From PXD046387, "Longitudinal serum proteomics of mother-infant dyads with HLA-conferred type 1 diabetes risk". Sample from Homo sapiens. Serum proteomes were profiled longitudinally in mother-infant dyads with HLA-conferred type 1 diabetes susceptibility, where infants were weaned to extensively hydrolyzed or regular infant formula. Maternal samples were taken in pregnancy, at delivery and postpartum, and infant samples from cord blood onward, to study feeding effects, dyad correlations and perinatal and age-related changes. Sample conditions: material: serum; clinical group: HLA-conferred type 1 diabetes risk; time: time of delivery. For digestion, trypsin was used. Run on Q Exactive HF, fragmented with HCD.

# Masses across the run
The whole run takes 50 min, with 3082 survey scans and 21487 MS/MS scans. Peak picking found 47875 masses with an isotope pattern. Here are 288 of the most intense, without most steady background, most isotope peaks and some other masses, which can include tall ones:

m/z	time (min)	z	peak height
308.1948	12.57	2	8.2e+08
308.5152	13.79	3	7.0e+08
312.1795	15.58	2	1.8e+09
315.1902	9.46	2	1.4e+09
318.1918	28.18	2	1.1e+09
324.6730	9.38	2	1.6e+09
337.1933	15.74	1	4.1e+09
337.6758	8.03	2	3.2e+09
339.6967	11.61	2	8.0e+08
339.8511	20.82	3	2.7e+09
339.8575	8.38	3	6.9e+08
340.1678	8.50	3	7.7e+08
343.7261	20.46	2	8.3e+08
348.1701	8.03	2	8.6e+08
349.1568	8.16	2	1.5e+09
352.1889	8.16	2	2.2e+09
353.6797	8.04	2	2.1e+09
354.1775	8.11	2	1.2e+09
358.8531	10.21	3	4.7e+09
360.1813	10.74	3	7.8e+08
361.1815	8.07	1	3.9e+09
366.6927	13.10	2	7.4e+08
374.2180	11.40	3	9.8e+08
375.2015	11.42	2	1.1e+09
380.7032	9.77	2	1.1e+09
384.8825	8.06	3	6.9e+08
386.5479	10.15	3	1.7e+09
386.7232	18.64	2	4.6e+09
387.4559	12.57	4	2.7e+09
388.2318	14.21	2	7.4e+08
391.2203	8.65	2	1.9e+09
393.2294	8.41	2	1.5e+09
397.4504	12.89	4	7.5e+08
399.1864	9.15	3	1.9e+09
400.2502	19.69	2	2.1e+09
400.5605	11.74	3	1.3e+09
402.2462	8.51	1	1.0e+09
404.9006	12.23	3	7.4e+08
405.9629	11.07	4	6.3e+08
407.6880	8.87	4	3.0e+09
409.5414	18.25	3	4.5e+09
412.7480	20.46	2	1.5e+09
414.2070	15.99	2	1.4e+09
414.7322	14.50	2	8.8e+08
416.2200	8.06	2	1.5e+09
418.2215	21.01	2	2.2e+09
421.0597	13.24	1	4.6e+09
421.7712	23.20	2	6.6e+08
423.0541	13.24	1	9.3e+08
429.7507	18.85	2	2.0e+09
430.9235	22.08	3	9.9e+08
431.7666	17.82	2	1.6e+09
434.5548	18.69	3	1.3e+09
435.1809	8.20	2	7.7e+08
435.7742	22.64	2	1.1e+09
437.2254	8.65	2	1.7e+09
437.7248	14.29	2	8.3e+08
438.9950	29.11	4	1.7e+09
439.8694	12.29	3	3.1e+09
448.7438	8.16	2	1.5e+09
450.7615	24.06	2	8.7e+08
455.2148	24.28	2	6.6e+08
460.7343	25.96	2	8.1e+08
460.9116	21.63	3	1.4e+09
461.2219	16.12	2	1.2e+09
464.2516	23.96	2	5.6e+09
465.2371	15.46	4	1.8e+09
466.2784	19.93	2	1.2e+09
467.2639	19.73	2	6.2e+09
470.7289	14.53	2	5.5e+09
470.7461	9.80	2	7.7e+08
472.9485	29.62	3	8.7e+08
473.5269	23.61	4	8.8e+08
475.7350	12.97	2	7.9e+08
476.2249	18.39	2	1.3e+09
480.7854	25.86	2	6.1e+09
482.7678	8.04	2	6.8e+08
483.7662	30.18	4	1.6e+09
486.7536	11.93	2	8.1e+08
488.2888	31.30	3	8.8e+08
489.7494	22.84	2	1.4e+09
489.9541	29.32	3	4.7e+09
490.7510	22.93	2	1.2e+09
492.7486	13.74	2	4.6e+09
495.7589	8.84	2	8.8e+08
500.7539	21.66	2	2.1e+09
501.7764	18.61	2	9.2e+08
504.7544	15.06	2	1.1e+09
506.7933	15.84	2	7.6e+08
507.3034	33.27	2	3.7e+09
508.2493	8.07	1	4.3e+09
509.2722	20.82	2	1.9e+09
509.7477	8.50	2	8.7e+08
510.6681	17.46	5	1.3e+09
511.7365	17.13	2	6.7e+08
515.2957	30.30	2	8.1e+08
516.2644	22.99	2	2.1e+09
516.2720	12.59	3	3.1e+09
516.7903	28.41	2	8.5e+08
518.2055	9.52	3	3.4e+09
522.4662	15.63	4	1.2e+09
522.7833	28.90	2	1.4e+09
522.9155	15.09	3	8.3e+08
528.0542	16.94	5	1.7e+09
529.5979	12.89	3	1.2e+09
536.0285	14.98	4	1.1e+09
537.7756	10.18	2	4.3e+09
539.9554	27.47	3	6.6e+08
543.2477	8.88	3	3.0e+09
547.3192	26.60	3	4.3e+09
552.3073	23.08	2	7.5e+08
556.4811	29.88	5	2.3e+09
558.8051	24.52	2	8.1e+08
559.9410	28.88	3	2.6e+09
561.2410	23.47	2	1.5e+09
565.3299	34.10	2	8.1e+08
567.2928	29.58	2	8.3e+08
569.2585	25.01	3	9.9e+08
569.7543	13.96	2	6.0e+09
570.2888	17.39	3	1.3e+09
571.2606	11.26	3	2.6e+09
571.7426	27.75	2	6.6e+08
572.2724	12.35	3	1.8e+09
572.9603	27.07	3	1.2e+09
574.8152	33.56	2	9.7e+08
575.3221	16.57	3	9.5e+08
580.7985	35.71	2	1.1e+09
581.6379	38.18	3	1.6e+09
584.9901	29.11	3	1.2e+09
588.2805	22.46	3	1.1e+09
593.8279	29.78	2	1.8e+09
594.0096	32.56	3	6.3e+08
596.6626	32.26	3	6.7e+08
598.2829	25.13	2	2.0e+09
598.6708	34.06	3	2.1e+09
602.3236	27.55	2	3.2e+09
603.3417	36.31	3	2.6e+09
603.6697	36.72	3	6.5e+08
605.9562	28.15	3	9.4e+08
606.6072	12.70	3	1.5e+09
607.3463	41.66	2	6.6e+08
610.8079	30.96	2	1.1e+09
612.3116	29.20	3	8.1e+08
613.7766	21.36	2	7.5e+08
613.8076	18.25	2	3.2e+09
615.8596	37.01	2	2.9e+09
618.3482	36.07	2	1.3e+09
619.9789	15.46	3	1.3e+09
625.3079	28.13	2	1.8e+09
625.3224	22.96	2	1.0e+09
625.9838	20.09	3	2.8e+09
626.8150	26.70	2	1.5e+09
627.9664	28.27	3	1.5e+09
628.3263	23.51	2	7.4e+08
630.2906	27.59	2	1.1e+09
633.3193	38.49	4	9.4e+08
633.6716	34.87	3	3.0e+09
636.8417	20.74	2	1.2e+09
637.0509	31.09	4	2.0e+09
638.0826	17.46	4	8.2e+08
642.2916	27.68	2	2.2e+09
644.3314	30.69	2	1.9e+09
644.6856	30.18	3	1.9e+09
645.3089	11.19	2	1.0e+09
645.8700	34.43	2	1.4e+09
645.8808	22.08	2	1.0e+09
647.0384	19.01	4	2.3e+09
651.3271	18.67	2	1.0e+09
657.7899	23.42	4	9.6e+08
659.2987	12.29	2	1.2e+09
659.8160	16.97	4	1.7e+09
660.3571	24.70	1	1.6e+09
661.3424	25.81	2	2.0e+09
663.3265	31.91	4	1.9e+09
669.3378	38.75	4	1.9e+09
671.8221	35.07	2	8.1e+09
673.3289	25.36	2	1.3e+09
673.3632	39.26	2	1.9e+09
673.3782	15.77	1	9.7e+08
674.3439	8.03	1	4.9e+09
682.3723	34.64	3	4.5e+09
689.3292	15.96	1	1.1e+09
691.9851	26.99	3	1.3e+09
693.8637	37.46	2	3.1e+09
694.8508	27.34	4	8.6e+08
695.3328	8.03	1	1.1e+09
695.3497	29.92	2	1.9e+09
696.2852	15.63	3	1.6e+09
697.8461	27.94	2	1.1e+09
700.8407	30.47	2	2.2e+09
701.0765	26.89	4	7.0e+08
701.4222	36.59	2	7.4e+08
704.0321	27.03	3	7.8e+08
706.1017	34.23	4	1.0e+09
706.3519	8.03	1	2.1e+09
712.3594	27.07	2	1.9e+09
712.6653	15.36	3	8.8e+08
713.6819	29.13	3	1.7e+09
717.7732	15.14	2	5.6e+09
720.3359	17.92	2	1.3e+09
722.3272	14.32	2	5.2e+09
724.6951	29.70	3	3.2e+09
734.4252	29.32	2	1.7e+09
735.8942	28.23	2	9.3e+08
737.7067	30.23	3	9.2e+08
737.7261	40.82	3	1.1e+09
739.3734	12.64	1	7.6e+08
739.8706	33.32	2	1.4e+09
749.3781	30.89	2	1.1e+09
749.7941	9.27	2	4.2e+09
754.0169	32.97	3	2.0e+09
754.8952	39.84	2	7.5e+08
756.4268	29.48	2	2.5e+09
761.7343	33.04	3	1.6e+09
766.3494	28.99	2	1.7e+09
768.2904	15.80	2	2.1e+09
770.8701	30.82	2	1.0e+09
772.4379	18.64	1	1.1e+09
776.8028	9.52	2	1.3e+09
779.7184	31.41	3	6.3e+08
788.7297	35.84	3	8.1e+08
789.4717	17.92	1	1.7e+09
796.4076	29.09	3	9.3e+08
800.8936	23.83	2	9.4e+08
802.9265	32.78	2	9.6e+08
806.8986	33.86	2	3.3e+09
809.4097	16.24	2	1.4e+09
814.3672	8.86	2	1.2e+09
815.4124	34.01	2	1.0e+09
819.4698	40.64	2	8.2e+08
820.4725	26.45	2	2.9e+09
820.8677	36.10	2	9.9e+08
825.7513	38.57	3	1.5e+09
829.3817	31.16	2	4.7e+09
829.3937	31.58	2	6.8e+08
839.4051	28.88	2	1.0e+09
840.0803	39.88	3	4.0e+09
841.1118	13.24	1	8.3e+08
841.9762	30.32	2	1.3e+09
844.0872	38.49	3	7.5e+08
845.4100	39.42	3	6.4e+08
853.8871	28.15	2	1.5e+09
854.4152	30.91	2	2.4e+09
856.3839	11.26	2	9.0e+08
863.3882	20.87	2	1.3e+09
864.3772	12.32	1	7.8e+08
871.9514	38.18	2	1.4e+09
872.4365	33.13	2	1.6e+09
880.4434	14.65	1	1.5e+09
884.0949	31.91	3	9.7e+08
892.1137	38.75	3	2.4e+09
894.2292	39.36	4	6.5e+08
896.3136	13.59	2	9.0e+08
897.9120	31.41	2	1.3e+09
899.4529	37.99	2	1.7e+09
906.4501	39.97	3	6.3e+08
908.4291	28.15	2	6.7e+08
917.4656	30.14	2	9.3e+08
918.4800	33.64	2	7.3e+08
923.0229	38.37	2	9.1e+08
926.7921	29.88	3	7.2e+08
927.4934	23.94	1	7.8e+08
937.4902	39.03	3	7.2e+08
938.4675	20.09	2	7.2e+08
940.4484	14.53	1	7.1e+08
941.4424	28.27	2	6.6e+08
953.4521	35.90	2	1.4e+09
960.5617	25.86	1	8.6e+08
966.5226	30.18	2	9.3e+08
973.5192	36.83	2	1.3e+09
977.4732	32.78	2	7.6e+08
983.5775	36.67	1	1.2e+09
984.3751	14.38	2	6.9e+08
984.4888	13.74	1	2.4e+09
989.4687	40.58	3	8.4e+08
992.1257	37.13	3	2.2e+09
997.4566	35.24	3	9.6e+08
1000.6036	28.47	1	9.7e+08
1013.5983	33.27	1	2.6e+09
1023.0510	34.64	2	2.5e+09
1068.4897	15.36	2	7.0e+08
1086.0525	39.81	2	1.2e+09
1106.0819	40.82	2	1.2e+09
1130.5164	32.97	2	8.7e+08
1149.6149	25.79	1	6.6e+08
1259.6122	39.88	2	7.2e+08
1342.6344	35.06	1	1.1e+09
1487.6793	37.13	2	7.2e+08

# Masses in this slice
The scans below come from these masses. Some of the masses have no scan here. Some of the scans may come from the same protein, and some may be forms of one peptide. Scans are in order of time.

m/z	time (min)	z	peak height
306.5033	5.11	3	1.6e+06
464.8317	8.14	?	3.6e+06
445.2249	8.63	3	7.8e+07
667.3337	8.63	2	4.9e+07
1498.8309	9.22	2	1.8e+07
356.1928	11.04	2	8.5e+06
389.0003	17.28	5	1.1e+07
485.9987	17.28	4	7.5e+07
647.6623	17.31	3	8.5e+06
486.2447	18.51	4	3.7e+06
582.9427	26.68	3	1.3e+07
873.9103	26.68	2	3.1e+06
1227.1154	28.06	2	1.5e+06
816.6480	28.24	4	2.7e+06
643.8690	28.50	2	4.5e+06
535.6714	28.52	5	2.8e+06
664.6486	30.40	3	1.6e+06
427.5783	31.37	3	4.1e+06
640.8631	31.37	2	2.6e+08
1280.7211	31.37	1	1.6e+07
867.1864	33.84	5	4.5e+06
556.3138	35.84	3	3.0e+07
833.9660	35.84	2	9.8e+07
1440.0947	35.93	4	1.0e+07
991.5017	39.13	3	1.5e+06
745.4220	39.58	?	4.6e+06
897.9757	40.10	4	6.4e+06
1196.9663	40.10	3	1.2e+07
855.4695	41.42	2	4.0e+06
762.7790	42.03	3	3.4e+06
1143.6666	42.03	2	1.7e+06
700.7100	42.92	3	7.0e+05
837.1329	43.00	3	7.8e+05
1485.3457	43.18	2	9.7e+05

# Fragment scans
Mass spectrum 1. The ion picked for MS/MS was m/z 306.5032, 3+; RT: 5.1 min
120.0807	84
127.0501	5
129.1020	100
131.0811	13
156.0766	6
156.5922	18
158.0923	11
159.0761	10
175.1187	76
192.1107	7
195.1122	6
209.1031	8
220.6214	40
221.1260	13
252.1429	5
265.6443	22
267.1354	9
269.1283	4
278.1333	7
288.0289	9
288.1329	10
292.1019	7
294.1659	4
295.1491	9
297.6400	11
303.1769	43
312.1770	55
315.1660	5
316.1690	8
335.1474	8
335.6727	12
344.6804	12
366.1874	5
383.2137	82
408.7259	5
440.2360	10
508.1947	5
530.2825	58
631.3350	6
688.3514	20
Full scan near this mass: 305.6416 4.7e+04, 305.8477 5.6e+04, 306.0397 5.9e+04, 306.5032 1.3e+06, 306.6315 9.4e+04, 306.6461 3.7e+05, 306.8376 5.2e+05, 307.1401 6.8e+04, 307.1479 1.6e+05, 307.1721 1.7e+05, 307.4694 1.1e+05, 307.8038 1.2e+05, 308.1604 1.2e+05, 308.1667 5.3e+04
Peak assignments: 120.0807 immonium F, 383.2137 y3, 175.1187 y1, 530.2825 y4, 312.1770 y2, 265.6443 y4(2+), 688.3514 y6, 156.5922 y2(2+), 131.0811 GT-CO internal, 344.6804 y6(2+), 335.6727 y6-H2O(2+), 158.0923 y1-NH3, 159.0761 GT internal, 295.1491 y2-NH3, 209.1031 AH internal, 316.1690 y5(2+), 192.1107 y3(2+), 631.3350 y5, 366.1874 y3-NH3, 408.7259 y7(2+), 294.1659 y2-H2O
Proposed sequence: TKGTFAHR
ID confidence: almost certain
Also possible: none close
From: Apolipoprotein B-100 (APOB, P04114)

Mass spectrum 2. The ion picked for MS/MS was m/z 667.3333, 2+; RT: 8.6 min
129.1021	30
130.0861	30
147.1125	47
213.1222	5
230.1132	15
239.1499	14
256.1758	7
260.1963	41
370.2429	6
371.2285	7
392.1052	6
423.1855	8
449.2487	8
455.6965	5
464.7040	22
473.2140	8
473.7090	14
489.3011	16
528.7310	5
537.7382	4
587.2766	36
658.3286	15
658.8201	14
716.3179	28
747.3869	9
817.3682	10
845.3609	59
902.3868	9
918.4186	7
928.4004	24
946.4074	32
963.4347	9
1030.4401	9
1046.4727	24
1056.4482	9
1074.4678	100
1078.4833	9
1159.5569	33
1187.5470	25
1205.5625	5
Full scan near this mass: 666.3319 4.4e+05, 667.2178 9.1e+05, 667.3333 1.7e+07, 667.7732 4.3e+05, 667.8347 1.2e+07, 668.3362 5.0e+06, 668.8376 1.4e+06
Peak assignments: 1074.4678 b9, 845.3609 b7, 147.1125 y1, 260.1963 y2, 587.2766 b5, 1159.5569 a10, 946.4074 b8, 130.0861 y1-NH3, 129.1021 y1-H2O, 716.3179 b6, 1187.5470 b10, 1046.4727 a9, 928.4004 b8-H2O, 464.7040 b8-H2O(2+), 489.3011 y4, 230.1132 TQ internal, 658.3286 precursor-H2O(2+), 239.1499 b2-NH3, 658.8201 precursor-NH3(2+), 473.7090 b8(2+), 817.3682 a7, 1078.4833 y9, 747.3869 y6, 1056.4482 b9-H2O, 423.1855 b7(2+), 371.2285 y3-NH3, 256.1758 b2, 918.4186 a8, 370.2429 y3-H2O, 528.7310 b9-H2O(2+), 537.7382 b9(2+)
Proposed sequence: VRESDEETQIK
ID confidence: almost certain
Also possible: none close
From: Apolipoprotein B-100 (APOB, P04114)

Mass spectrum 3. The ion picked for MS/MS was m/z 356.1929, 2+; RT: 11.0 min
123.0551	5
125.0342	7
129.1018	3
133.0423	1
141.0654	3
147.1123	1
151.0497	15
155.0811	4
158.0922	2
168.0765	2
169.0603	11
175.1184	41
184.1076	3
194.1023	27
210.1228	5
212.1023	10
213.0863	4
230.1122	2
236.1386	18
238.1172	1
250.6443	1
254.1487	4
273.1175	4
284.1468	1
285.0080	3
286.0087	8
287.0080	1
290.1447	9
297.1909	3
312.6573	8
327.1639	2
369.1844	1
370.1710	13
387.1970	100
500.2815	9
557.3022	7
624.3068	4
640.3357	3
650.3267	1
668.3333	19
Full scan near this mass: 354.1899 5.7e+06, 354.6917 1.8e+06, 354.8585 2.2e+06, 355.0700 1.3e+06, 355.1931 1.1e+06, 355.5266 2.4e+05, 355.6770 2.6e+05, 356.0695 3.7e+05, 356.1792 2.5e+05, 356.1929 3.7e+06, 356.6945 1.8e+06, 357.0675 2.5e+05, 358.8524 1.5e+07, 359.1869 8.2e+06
Peak assignments: 387.1970 y3, 175.1184 y1, 236.1386 T(-18.01)GI-H2O internal, 370.1710 y3-NH3, 212.1023 b3, 290.1447 y2, 500.2815 y4, 557.3022 y5, 123.0551 T(-18.01)G-H2O internal, 254.1487 T(-18.01)GI internal, 155.0811 b2, 213.0863 PD internal, 273.1175 y2-NH3, 141.0654 T(-18.01)G internal, 640.3357 y6, 184.1076 a3, 158.0922 y1-NH3, 250.6443 y4(2+), 369.1844 y3-H2O
Proposed sequence: AT(-18.01)GIPDR
ID confidence: highly likely
Also possible: none close
From: Immunoglobulin kappa variable 3-20 (IGKV3-20, P01619) (or a close relative)

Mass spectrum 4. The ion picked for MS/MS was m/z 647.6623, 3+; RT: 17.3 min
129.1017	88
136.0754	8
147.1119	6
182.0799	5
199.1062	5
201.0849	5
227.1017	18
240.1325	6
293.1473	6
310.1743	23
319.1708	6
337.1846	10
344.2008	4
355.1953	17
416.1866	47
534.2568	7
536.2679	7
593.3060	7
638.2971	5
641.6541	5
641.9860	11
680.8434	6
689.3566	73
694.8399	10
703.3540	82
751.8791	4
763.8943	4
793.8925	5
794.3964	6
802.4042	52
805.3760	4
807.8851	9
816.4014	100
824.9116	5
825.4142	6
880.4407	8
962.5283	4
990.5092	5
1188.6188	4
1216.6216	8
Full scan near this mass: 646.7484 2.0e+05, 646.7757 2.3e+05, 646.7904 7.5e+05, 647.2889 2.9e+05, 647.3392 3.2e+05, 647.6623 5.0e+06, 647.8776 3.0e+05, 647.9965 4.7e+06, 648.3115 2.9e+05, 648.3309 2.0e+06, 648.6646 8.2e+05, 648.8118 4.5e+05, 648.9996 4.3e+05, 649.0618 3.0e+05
Peak assignments: 816.4014 b15(2+), 703.3540 b13(2+), 416.1866 b4, 310.1743 y2, 227.1017 PE internal, 355.1953 PEK internal, 641.9860 precursor-NH3(3+), 694.8399 b13-NH3(2+), 337.1846 PEK-H2O internal, 807.8851 b15-NH3(2+), 880.4407 b16(2+), 136.0754 immonium Y, 536.2679 y4, 534.2568 b9(2+), 293.1473 y2-NH3, 182.0799 y1, 199.1062 PE-CO internal, 641.6541 precursor-H2O(3+), 638.2971 b12-NH3(2+), 751.8791 b14(2+)
Proposed sequence: SGRDPNHFRPAGLPEKY
ID confidence: highly likely
Also possible: none close
From: Serum amyloid A-2 protein (SAA2, P0DJI9)

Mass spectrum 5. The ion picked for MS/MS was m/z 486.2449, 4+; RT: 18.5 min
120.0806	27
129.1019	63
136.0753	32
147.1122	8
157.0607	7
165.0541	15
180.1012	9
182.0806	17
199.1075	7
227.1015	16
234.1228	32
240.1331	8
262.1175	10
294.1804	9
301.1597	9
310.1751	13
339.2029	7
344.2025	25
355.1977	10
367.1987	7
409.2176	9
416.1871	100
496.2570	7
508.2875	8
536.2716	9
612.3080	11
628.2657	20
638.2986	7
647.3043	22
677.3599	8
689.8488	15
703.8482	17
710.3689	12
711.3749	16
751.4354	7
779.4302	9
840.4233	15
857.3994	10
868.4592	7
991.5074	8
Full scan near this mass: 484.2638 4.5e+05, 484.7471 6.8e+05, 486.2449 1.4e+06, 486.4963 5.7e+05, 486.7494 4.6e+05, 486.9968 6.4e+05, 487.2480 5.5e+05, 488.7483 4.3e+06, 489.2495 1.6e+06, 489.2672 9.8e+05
Relative to scan 4, the neutral mass is about 0.99 Da heavier. The peaks in common include that scan's b4, y1, y2 and y4. Moved by the same mass, divided by the ion's charge: scan 4's b13(2+) to 703.8482.
Peak assignments: 416.1871 b4, 136.0753 immonium Y, 120.0806 immonium F, 647.3043 b12(2+), 628.2657 b6, 182.0806 y1, 703.8482 b13(2+), 227.1015 PE internal, 310.1751 y2, 355.1977 PEK internal, 536.2716 y4, 301.1597 b3, 339.2029 PAGL internal, 199.1075 PE-CO internal, 638.2986 b12-H2O(2+)
Proposed sequence: SGRDPN(+0.98)HFRPAGLPEKY
ID confidence: highly likely
Also possible: none close
From: Serum amyloid A-2 protein (SAA2, P0DJI9)

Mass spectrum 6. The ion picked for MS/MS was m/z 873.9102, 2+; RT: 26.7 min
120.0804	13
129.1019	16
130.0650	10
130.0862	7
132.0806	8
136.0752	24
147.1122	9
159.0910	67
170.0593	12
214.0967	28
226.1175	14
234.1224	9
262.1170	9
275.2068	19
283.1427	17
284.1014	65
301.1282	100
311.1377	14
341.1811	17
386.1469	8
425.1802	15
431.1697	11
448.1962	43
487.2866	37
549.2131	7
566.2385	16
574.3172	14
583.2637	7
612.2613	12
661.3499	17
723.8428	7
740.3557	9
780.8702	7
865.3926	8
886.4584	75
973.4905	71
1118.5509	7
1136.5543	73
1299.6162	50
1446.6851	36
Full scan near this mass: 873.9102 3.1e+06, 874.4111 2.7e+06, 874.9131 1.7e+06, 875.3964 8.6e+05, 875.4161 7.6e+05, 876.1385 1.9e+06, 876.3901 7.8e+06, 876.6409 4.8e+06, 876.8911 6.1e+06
Peak assignments: 301.1282 b2, 886.4584 y8, 1136.5543 y10, 973.4905 y9, 159.0910 immonium W, 284.1014 b2-NH3, 1299.6162 y11, 448.1962 b3, 487.2866 y4, 1446.6851 y12, 136.0752 immonium Y, 275.2068 y2, 341.1811 PDK internal, 661.3499 y6, 283.1427 FY-CO internal, 129.1019 y1-H2O, 425.1802 NFY internal, 311.1377 FY internal, 574.3172 y5, 226.1175 PQ internal, 120.0804 immonium F, 612.2613 PQSSPD internal, 431.1697 b3-NH3, 234.1224 NF-CO internal, 262.1170 NF internal, 147.1122 y1, 865.3926 precursor-NH3(2+), 1118.5509 y10-H2O, 723.8428 y12(2+), 130.0862 y1-NH3, 780.8702 y13(2+)
Proposed sequence: WNFYYSPQSSPDKK
ID confidence: almost certain
Also possible: none close
From: Apolipoprotein B-100 (APOB, P04114)

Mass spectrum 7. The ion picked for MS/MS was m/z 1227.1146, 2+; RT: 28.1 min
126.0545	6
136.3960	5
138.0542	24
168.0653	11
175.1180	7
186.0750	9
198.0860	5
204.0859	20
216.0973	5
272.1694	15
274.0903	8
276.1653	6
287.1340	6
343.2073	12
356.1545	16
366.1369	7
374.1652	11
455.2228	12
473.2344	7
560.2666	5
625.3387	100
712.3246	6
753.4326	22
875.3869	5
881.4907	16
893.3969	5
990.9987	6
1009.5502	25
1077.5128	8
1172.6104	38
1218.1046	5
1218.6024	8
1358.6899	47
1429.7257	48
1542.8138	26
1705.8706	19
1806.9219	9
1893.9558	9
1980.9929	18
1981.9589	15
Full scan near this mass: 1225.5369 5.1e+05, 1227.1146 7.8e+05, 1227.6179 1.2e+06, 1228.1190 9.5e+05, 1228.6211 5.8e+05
Peak assignments: no ion series assigned
Proposed sequence: unidentified

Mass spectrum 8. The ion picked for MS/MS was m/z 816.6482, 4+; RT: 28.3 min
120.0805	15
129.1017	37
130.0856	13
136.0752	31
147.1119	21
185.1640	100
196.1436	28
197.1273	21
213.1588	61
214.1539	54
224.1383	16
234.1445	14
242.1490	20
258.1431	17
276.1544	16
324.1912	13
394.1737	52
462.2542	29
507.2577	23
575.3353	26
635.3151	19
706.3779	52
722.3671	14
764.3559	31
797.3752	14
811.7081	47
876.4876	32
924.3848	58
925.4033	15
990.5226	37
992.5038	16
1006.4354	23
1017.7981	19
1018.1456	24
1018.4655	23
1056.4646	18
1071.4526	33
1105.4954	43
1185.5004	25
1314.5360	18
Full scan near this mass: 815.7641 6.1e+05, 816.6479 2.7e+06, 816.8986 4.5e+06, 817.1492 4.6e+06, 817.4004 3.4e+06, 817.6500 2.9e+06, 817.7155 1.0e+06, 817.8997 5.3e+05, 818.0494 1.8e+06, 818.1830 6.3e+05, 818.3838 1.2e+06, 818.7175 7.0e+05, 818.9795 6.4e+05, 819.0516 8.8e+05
Peak assignments: 185.1640 a2, 213.1588 b2, 706.3779 y6, 990.5226 y9, 129.1017 y1-H2O, 876.4876 y8, 136.0752 immonium Y, 462.2542 y4, 575.3353 y5, 147.1119 y1, 1017.7981 y26(3+), 258.1431 y2-H2O, 276.1544 y2, 120.0805 immonium F, 130.0856 y1-NH3
Proposed sequence: VLVDHFGYTKDDKHEQDM(+15.99)VNGIMLSVEK
ID confidence: highly likely
Also possible: none close
From: Apolipoprotein B-100 (APOB, P04114)

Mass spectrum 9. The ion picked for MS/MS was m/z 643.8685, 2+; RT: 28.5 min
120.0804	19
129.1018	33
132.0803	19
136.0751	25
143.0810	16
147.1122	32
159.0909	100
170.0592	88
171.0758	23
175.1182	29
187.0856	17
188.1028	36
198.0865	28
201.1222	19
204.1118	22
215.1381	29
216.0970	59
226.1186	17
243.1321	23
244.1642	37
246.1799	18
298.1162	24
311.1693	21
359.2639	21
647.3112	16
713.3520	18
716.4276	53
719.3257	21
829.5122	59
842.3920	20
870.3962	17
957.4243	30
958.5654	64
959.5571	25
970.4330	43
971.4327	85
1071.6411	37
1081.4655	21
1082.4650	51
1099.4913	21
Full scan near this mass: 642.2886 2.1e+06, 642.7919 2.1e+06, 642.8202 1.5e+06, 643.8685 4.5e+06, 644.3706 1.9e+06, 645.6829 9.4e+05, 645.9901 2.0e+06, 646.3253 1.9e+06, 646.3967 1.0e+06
Peak assignments: 829.5122 y8, 216.0970 b2, 716.4276 y7, 1071.6411 y10, 188.1028 a2, 129.1018 y1-H2O, 147.1122 y1, 198.0865 b2-H2O, 311.1693 b3-H2O, 359.2639 y3, 246.1799 y2
Proposed sequence: NTLELSNGVIVK
ID confidence: almost certain
Also possible: none close
From: Apolipoprotein B-100 (APOB, P04114)

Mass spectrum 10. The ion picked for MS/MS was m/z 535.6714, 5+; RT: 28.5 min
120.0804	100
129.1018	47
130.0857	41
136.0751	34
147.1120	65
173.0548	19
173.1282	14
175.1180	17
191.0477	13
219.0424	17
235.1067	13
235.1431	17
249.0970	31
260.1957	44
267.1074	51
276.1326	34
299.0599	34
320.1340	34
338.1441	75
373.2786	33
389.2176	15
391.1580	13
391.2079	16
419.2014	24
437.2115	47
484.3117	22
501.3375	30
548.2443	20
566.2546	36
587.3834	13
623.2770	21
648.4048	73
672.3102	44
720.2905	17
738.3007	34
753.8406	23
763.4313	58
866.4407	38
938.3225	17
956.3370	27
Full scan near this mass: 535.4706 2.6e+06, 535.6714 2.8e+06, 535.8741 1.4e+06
Peak assignments: 120.0804 immonium F, 147.1120 y1, 129.1018 y1-H2O, 130.0857 y1-NH3, 623.2770 b11-H2O(2+), 587.3834 y6
Proposed sequence: SGVQMNTNFFHESGLEAHVALKAGK selected as M+2
ID confidence: about even
Also possible: none close
From: Apolipoprotein B-100 (APOB, P04114), if the peptide is right

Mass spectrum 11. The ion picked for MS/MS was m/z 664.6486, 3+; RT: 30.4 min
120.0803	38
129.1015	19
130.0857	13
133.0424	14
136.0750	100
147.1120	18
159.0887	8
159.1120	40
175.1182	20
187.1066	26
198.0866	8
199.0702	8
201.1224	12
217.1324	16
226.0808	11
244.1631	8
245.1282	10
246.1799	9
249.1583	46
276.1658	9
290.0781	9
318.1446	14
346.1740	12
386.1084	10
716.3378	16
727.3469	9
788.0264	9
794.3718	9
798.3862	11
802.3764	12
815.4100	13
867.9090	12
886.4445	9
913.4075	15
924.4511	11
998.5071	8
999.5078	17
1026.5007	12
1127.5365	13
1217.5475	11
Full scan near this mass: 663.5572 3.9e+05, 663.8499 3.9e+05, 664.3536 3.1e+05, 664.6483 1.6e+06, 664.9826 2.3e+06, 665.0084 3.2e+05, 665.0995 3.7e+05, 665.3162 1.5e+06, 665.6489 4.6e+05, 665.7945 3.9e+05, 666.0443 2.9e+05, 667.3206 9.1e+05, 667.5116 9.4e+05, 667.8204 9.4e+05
Peak assignments: 159.1120 a2, 120.0803 immonium F, 187.1066 b2, 129.1015 y1-H2O, 147.1120 y1, 716.3378 b7-H2O, 913.4075 y9, 318.1446 b3, 130.0857 y1-NH3, 1127.5365 y11, 346.1740 PFT internal, 802.3764 y15(2+), 1026.5007 y10, 798.3862 y8, 245.1282 y5(2+), 727.3469 y7
Proposed sequence: SVMAPFTMTIDAHTNGNGK
ID confidence: almost certain
Also possible: none close
From: Apolipoprotein B-100 (APOB, P04114)

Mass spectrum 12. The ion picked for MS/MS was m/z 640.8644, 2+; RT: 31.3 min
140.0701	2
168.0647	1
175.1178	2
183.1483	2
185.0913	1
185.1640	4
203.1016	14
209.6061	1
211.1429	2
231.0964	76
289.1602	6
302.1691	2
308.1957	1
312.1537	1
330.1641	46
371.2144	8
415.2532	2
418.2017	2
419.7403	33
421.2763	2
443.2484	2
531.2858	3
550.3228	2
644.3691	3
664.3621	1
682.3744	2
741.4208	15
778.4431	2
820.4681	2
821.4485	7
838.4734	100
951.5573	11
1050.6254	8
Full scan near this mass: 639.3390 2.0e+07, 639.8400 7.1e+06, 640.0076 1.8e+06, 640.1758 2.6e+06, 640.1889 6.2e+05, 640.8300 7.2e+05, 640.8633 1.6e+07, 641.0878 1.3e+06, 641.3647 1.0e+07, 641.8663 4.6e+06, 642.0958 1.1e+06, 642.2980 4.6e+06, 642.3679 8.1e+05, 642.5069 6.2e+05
Peak assignments: 838.4734 y7, 231.0964 b2, 330.1641 b3, 419.7403 y7(2+), 741.4208 y6, 203.1016 a2, 951.5573 y8, 371.2144 y6(2+), 1050.6254 y9, 821.4485 y7-NH3, 289.1602 y2, 644.3691 y5, 531.2858 y4, 820.4681 y7-H2O, 415.2532 a4, 211.1429 IP internal, 175.1178 y1, 183.1483 IP-CO internal, 550.3228 PPLIE internal, 421.2763 IPPL internal, 443.2484 b4, 302.1691 a3, 418.2017 y3, 312.1537 b3-H2O, 308.1957 IPP internal, 664.3621 PPLIEN internal
Proposed sequence: TEVIPPLIENR
ID confidence: almost certain
Also possible: none close
From: Apolipoprotein B-100 (APOB, P04114)

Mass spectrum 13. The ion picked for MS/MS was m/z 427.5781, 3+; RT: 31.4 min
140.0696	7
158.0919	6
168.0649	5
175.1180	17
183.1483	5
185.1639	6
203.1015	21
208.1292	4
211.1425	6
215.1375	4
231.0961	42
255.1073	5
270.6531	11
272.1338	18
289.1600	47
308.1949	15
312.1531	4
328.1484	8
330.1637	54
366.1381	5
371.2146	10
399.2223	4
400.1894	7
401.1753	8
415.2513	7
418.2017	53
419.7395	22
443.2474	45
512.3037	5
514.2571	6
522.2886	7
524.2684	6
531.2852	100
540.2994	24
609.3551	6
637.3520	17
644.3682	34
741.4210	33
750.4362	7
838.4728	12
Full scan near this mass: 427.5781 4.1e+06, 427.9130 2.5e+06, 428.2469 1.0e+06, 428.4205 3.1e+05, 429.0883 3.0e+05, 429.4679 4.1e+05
The same neutral mass as scan 12, in a different charge state and at about the same time. The peaks in common include scan 12's y2, y3, y4, y5, y6, y6(2+), y7 and y7(2+).
Peak assignments: 531.2852 y4, 330.1637 b3, 418.2017 y3, 289.1600 y2, 443.2474 b4, 231.0961 b2, 644.3682 y5, 741.4210 y6, 540.2994 b5, 419.7395 y7(2+), 203.1015 a2, 272.1338 y2-NH3, 175.1180 y1, 637.3520 b6, 308.1949 IPP internal, 838.4728 y7, 371.2146 y6(2+), 401.1753 y3-NH3, 400.1894 y3-H2O, 750.4362 b7, 415.2513 a4, 522.2886 b5-H2O, 158.0919 y1-NH3, 211.1425 IP internal, 514.2571 y4-NH3, 609.3551 a6, 512.3037 a5, 183.1483 IP-CO internal, 312.1531 b3-H2O
Proposed sequence: TEVIPPLIENR
ID confidence: almost certain
Also possible: none close
From: Apolipoprotein B-100 (APOB, P04114)

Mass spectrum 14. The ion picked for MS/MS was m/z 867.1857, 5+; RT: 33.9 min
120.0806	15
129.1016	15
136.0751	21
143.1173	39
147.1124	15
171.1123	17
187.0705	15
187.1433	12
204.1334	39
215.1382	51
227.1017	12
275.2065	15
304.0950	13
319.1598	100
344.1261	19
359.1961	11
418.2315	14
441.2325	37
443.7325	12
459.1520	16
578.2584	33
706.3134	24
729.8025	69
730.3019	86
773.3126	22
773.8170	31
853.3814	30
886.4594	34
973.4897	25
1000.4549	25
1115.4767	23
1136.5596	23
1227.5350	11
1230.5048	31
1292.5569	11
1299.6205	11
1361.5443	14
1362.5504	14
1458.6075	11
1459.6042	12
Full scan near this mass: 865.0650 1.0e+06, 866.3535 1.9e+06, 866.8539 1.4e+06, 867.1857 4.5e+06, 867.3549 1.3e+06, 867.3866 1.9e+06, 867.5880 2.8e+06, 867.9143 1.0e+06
Peak assignments: 143.1173 a2, 886.4594 y8, 973.4897 y9, 1136.5596 y10, 136.0751 immonium Y, 171.1123 b2, 147.1124 y1, 129.1016 y1-H2O, 275.2065 y2, 120.0806 immonium F, 304.0950 GMD internal, 443.7325 y8(2+), 1299.6205 y11, 359.1961 b4, 1292.5569 y21(2+)
Proposed sequence: GISTSAASPAVGTVGMDMDEDDDFSKWN(+0.98)FYYSPQSSPDKK
ID confidence: less likely
Also possible: GISTSAASPAVGTVGMDMDEDDDFSKWNFYYSPQSSPDKK selected as M+1, less likely
The 1 Da shift has two readings: isotope or deamidation.
From: Apolipoprotein B-100 (APOB, P04114), if the peptide is right

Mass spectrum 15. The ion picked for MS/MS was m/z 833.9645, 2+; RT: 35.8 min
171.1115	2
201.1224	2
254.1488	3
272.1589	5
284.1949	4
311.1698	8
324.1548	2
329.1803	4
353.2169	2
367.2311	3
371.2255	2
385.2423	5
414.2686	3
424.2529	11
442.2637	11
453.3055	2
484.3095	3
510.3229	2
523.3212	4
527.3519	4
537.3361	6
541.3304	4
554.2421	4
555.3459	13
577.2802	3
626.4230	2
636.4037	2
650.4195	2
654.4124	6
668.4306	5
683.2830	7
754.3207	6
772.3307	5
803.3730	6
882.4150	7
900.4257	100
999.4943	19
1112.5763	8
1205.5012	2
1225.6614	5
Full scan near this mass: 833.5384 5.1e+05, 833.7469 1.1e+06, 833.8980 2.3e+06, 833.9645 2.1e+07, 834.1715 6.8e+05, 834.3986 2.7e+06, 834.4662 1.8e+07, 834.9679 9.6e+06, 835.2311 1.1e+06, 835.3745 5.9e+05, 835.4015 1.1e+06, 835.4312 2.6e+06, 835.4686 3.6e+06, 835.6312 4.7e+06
Peak assignments: 900.4257 y8, 999.4943 y9, 555.3459 b6, 424.2529 b5-H2O, 442.2637 b5, 1112.5763 y10, 882.4150 y8-H2O, 683.2830 PPETEE internal, 803.3730 y7, 537.3361 b6-H2O, 272.1589 ISA internal, 385.2423 IISA internal, 668.4306 b7, 1225.6614 y11, 329.1803 y3-H2O, 527.3519 a6, 554.2421 PPETE internal, 284.1949 b3, 414.2686 a5, 577.2802 y5, 254.1488 ISA-H2O internal, 371.2255 b4, 353.2169 b4-H2O, 171.1115 b2, 650.4195 b7-H2O, 201.1224 y2-NH3, 324.1548 PPE internal
Proposed sequence: GIISALLVPPETEEAK
ID confidence: almost certain
Also possible: none close
From: Apolipoprotein B-100 (APOB, P04114)

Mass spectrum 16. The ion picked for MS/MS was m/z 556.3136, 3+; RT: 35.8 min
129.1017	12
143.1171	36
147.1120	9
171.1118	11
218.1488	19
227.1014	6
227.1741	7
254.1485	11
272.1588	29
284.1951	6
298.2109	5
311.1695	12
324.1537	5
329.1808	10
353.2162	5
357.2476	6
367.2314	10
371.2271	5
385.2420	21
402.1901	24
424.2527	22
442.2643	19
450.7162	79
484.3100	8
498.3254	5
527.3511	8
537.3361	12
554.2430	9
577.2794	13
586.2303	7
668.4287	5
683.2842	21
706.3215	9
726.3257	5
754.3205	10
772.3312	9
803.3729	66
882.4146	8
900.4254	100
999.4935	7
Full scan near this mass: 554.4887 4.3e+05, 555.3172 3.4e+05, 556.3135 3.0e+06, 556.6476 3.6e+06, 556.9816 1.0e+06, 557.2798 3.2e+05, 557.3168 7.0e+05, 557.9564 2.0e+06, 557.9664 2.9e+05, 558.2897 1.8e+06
The same neutral mass as scan 15, in a different charge state and at about the same time. Recurring here: scan 15's b3, b4, b5, b7, y5, y7, y8 and y9.
Peak assignments: 900.4254 y8, 450.7162 y8(2+), 803.3729 y7, 143.1171 a2, 272.1588 ISA internal, 402.1901 y7(2+), 424.2527 b5-H2O, 385.2420 IISA internal, 683.2842 PPETEE internal, 218.1488 y2, 442.2643 b5, 577.2794 y5, 537.3361 b6-H2O, 129.1017 y1-H2O, 171.1118 b2, 254.1485 ISA-H2O internal, 329.1808 y3-H2O, 706.3215 y6, 147.1120 y1, 554.2430 PPETE internal, 882.4146 y8-H2O, 999.4935 y9, 586.2303 PETEE internal, 227.1741 II internal, 284.1951 b3, 227.1014 PE internal, 668.4287 b7, 371.2271 b4, 324.1537 PPE internal, 353.2162 b4-H2O, 298.2109 ALL internal
Proposed sequence: GIISALLVPPETEEAK
ID confidence: almost certain
Also possible: none close
From: Apolipoprotein B-100 (APOB, P04114)

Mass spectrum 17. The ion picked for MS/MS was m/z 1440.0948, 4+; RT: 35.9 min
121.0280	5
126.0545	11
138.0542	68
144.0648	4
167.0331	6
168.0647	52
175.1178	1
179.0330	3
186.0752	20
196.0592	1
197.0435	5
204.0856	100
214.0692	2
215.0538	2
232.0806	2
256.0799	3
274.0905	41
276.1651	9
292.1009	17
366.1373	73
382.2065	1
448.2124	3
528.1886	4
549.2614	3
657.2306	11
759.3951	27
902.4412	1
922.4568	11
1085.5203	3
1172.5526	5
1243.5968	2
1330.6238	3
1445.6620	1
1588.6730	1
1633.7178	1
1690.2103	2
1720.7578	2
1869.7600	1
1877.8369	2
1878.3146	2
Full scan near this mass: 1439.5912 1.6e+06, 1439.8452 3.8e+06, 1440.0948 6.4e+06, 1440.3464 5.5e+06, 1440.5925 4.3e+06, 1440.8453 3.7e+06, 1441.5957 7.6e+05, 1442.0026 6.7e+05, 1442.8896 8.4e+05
Peak assignments: no ion series assigned
Proposed sequence: none found

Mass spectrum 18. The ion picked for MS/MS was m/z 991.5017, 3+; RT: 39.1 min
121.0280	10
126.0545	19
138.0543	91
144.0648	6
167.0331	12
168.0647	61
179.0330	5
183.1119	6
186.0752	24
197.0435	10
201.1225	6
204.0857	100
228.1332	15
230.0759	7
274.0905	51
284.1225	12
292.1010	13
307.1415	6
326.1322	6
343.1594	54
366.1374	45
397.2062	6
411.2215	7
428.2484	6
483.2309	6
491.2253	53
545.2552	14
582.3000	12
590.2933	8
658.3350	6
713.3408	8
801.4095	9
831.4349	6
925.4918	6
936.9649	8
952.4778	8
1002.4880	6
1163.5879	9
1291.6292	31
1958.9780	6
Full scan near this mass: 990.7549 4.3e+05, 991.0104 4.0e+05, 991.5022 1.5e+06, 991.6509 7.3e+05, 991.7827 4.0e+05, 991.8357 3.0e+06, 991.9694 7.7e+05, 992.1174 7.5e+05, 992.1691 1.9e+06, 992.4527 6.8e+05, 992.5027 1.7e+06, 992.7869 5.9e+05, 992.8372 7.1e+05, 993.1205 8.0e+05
Peak assignments: 343.1594 b3, 491.2253 y4, 1291.6292 y11, 228.1332 b2, 582.3000 PTFHV internal, 936.9649 y16(2+), 590.2933 y5, 1002.4880 y17(2+), 307.1415 y2, 326.1322 b3-NH3, 483.2309 PTFH internal, 831.4349 y7
Proposed sequence: LNDLN(+0.98)SVLVMPTFHVPFTDLQVPSC(+57.02)K
ID confidence: more likely than not
Also possible: none close
From: Apolipoprotein B-100 (APOB, P04114), if the peptide is right

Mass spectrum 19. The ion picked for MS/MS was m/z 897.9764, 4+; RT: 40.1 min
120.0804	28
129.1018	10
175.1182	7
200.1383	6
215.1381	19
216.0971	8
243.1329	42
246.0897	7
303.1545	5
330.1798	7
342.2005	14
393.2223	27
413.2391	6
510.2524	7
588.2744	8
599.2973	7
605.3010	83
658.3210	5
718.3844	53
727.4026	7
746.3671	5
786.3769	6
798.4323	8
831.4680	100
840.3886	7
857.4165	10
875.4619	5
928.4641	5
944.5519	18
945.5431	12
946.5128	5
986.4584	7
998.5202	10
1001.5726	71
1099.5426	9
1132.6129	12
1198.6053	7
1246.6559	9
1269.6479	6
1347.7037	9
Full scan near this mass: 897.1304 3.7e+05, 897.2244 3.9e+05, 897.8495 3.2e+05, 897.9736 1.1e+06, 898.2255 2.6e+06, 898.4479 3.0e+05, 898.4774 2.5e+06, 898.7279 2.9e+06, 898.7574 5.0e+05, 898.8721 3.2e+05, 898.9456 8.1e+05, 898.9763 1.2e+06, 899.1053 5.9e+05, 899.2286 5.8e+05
Peak assignments: 831.4680 y7, 605.3010 y5, 1001.5726 y9, 718.3844 y6, 243.1329 b2, 120.0804 immonium F, 393.2223 y3, 215.1381 a2, 944.5519 y8, 342.2005 b3, 1132.6129 y10, 998.5202 b19(2+), 857.4165 b8, 1246.6559 y11, 1099.5426 b10, 1347.7037 y12, 216.0971 TN internal, 588.2744 y5-NH3, 599.2973 PSVSVE internal, 986.4584 b9, 175.1182 y1, 246.0897 NM internal, 840.3886 b8-NH3, 1198.6053 b11, 510.2524 b5-NH3, 413.2391 b4, 786.3769 b7, 200.1383 AK internal, 1269.6479 b12, 658.3210 b6, 875.4619 b17-H2O(2+), 303.1545 y5(2+)
Proposed sequence: LEVANMQAELVAKPSVSVEFVTNMGIIIPDFAR
ID confidence: almost certain
Also possible: none close
From: Apolipoprotein B-100 (APOB, P04114)

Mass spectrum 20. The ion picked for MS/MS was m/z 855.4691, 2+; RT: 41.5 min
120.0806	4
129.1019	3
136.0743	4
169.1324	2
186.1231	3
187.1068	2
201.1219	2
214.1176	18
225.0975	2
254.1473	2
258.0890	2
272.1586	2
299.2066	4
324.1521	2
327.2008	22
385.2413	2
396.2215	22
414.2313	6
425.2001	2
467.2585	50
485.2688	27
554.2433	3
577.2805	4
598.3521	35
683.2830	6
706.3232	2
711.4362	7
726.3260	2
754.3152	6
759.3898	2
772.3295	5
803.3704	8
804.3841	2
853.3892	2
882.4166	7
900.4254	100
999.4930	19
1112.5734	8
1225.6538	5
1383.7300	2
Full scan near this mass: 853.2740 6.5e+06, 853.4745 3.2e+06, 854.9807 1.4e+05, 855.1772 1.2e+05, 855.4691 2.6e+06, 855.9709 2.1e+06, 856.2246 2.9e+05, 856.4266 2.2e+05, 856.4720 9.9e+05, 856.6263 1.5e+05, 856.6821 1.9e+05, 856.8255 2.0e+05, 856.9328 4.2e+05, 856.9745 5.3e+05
Relative to scan 16, this peptide measures about 43.00 Da heavier. Recurring here: scan 16's y5, y6, y7, y8 and y9. Moved by the same mass: that scan's b2 to 214.1176, b3 to 327.2008, b4 to 414.2313, b5 to 485.2688, b7 to 711.4362.
Peak assignments: 900.4254 y8, 467.2585 b5-H2O, 598.3521 b6, 485.2688 b5, 396.2215 b4-H2O, 327.2008 b3, 999.4930 y9, 214.1176 b2, 1112.5734 y10, 803.3704 y7, 882.4166 y8-H2O, 711.4362 b7, 683.2830 PPETEE internal, 414.2313 b4, 1225.6538 y11, 299.2066 a3, 577.2805 y5, 129.1019 y1-H2O, 186.1231 a2, 554.2433 PPETE internal, 385.2413 IISA internal, 706.3232 y6, 201.1219 y2-NH3, 425.2001 PPET internal, 324.1521 PPE internal, 1383.7300 y13, 254.1473 ISA-H2O internal, 272.1586 ISA internal
Proposed sequence: (+43.01)-GIISALLVPPETEEAK
ID confidence: highly likely
Also possible: none close
From: Apolipoprotein B-100 (APOB, P04114)

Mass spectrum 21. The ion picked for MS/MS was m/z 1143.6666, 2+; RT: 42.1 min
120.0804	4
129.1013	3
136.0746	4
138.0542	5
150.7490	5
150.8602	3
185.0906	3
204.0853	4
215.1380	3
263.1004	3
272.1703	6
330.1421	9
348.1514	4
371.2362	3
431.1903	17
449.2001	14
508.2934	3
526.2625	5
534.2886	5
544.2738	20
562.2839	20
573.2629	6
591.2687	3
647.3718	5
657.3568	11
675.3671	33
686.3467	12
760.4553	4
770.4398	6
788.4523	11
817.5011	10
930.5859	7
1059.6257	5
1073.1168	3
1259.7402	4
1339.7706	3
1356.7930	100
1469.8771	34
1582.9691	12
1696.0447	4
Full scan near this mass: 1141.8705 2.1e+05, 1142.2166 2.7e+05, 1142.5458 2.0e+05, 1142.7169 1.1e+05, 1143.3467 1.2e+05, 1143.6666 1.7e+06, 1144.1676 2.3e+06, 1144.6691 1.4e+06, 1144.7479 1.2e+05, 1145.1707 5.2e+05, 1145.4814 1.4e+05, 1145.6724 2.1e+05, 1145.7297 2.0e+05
Peak assignments: 1356.7930 y12, 1469.8771 y13, 675.3671 PSYTLI internal, 562.2839 PSYTL internal, 449.2001 PSYT internal, 686.3467 b6-H2O, 1582.9691 y14, 817.5011 y7, 330.1421 PSY-H2O internal, 930.5859 y8, 272.1703 y2, 573.2629 b5-H2O, 1059.6257 y9, 348.1514 PSY internal, 1259.7402 y11, 1696.0447 y15, 136.0746 immonium Y, 185.0906 PS internal, 508.2934 y4, 371.2362 y3, 215.1380 TL internal, 1339.7706 y12-NH3, 591.2687 b5
Proposed sequence: (+43.01)-VPSYTLILPSLELPVLHVPR
ID confidence: highly likely
Also possible: none close
From: Apolipoprotein B-100 (APOB, P04114)

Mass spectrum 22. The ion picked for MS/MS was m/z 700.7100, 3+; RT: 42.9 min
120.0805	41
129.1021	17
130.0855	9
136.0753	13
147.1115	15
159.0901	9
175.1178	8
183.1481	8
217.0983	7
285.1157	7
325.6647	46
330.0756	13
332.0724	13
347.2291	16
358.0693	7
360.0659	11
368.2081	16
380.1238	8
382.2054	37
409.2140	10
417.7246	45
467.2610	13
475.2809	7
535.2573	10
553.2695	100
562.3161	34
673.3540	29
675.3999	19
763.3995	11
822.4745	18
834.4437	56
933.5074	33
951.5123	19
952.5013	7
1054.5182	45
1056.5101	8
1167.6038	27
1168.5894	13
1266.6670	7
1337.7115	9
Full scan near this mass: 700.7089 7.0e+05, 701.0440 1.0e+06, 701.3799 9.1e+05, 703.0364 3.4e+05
Peak assignments: 553.2695 b5, 834.4437 b8, 325.6647 b6(2+), 417.7246 b8(2+), 1054.5182 y9, 120.0805 immonium F, 382.2054 b7(2+), 562.3161 y5, 933.5074 b9, 1167.6038 y10, 675.3999 y6, 951.5123 y8, 822.4745 y7, 129.1021 y1-H2O, 347.2291 y3, 147.1115 y1, 467.2610 b9(2+), 763.3995 b7, 409.2140 b8-NH3(2+), 535.2573 b5-H2O, 130.0855 y1-NH3, 1337.7115 y12, 380.1238 CEF internal, 475.2809 y4, 217.0983 LC internal, 1266.6670 y11
Proposed sequence: HSITNPLAVLCEFISQSIK
ID confidence: almost certain
Also possible: none close
From: Apolipoprotein B-100 (APOB, P04114)

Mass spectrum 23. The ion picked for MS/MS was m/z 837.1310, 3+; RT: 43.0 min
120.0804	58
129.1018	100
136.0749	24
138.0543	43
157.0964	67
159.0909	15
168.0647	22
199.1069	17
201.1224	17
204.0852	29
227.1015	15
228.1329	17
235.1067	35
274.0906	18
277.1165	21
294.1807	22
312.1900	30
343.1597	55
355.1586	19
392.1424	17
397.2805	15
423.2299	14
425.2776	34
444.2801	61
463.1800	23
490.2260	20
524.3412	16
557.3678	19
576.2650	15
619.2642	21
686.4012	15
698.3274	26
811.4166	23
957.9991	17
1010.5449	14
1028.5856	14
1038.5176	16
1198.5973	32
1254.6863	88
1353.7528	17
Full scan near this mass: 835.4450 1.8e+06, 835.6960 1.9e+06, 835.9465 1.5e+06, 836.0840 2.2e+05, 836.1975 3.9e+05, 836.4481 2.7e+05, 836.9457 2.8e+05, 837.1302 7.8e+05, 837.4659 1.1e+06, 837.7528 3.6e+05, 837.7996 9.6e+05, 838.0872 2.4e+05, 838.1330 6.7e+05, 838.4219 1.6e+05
Peak assignments: 129.1018 a1, 1254.6863 y11, 157.0964 b1, 444.2801 y4, 120.0804 immonium F, 343.1597 b3, 312.1900 LPT internal, 698.3274 PEQTIE internal, 463.1800 ADFE internal, 294.1807 LPT-H2O internal, 619.2642 b5, 277.1165 FE internal, 490.2260 b4, 355.1586 PEQ internal, 557.3678 y5, 201.1224 SI internal, 1353.7528 y12, 392.1424 DFE internal, 199.1069 PT internal, 228.1329 b2, 524.3412 PTIIV internal, 686.4012 y6, 227.1015 PE internal, 1028.5856 y9
Proposed sequence: (+43.01)-IADFELPTIIVPEQTIEIPSIK
ID confidence: highly likely
Also possible: none close
From: Apolipoprotein B-100 (APOB, P04114)

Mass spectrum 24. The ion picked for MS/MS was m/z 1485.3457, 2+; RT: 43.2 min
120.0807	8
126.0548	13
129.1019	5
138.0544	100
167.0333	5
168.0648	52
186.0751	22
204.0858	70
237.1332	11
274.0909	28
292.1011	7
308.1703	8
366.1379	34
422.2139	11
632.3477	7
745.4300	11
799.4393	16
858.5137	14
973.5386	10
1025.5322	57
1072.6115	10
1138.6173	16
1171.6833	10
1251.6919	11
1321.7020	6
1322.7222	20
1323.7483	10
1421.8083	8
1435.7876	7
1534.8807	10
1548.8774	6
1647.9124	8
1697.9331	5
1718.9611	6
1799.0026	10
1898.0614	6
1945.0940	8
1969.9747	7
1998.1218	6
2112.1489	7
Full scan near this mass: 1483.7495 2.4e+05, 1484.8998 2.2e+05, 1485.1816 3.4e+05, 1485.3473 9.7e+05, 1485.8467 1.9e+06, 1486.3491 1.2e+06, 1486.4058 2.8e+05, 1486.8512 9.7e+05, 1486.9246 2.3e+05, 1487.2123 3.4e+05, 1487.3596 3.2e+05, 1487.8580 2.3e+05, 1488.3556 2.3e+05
Peak assignments: 1025.5322 y9, 1322.7222 y12, 1138.6173 y10, 799.4393 y7, 858.5137 b8, 1251.6919 y11, 745.4300 b7, 237.1332 b2, 422.2139 b4, 973.5386 b9, 1171.6833 b11, 1534.8807 y14, 1072.6115 b10, 1799.0026 y16, 308.1703 b3, 1421.8083 y13, 1647.9124 b15, 632.3477 b6, 1435.7876 b13, 2112.1489 y19, 1898.0614 y17, 1718.9611 b16, 1548.8774 b14, 1697.9331 y15
Proposed sequence: VHANPLLIDVVTYLVALIPEPSAQQLR
ID confidence: almost certain
Also possible: none close
From: Apolipoprotein B-100 (APOB, P04114)

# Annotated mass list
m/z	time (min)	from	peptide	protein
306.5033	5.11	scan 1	TKGTFAHR	APOB
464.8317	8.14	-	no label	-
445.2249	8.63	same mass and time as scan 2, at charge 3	VRESDEETQIK	APOB
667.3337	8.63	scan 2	VRESDEETQIK	APOB
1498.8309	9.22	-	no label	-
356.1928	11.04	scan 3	AT(-18.01)GIPDR	IGKV3-20 (or a close relative)
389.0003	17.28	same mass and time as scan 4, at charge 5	SGRDPNHFRPAGLPEKY	SAA2
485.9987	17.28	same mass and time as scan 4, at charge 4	SGRDPNHFRPAGLPEKY	SAA2
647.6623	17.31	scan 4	SGRDPNHFRPAGLPEKY	SAA2
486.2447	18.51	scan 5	SGRDPN(+0.98)HFRPAGLPEKY	SAA2
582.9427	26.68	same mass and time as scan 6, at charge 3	WNFYYSPQSSPDKK	APOB
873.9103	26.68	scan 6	WNFYYSPQSSPDKK	APOB
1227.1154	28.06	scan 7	no label	-
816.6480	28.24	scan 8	VLVDHFGYTKDDKHEQDM(+15.99)VNGIMLSVEK	APOB
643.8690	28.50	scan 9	NTLELSNGVIVK	APOB
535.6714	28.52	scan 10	SGVQMNTNFFHESGLEAHVALKAGK selected as M+2 (uncertain)	APOB, if the peptide is right
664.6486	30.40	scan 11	SVMAPFTMTIDAHTNGNGK	APOB
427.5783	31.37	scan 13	TEVIPPLIENR	APOB
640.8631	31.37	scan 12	TEVIPPLIENR	APOB
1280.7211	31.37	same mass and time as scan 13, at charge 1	TEVIPPLIENR	APOB
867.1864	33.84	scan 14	GISTSAASPAVGTVGMDMDEDDDFSKWN(+0.98)FYYSPQSSPDKK (only a guess)	APOB, if the peptide is right
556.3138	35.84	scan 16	GIISALLVPPETEEAK	APOB
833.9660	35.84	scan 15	GIISALLVPPETEEAK	APOB
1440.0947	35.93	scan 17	no label	-
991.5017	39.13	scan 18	LNDLN(+0.98)SVLVMPTFHVPFTDLQVPSC(+57.02)K (uncertain)	APOB, if the peptide is right
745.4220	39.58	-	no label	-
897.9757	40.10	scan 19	LEVANMQAELVAKPSVSVEFVTNMGIIIPDFAR	APOB
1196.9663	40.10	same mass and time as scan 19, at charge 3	LEVANMQAELVAKPSVSVEFVTNMGIIIPDFAR	APOB
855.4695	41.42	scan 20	(+43.01)-GIISALLVPPETEEAK	APOB
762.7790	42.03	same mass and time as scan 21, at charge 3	(+43.01)-VPSYTLILPSLELPVLHVPR	APOB
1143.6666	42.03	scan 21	(+43.01)-VPSYTLILPSLELPVLHVPR	APOB
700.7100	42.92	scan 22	HSITNPLAVLCEFISQSIK	APOB
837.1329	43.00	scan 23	(+43.01)-IADFELPTIIVPEQTIEIPSIK	APOB
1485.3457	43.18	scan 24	VHANPLLIDVVTYLVALIPEPSAQQLR	APOB

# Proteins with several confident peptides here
- Scans 1, 2, 6, 8, 9, 11, 12, 13, 15, 16, 19, 20, 21, 22, 23 and 24: 13 peptides of Apolipoprotein B-100 (APOB, P04114). These scans cover residues 159-174, 401-427, 733-760, 864-896, 950-960, 1898-1916, 2865-2876, 3184-3202, 3292-3311, 3847-3868, 3945-3952, 4022-4035 and 4045-4055 of its 4563 residues. Scans 10, 14 and 18 may belong here too.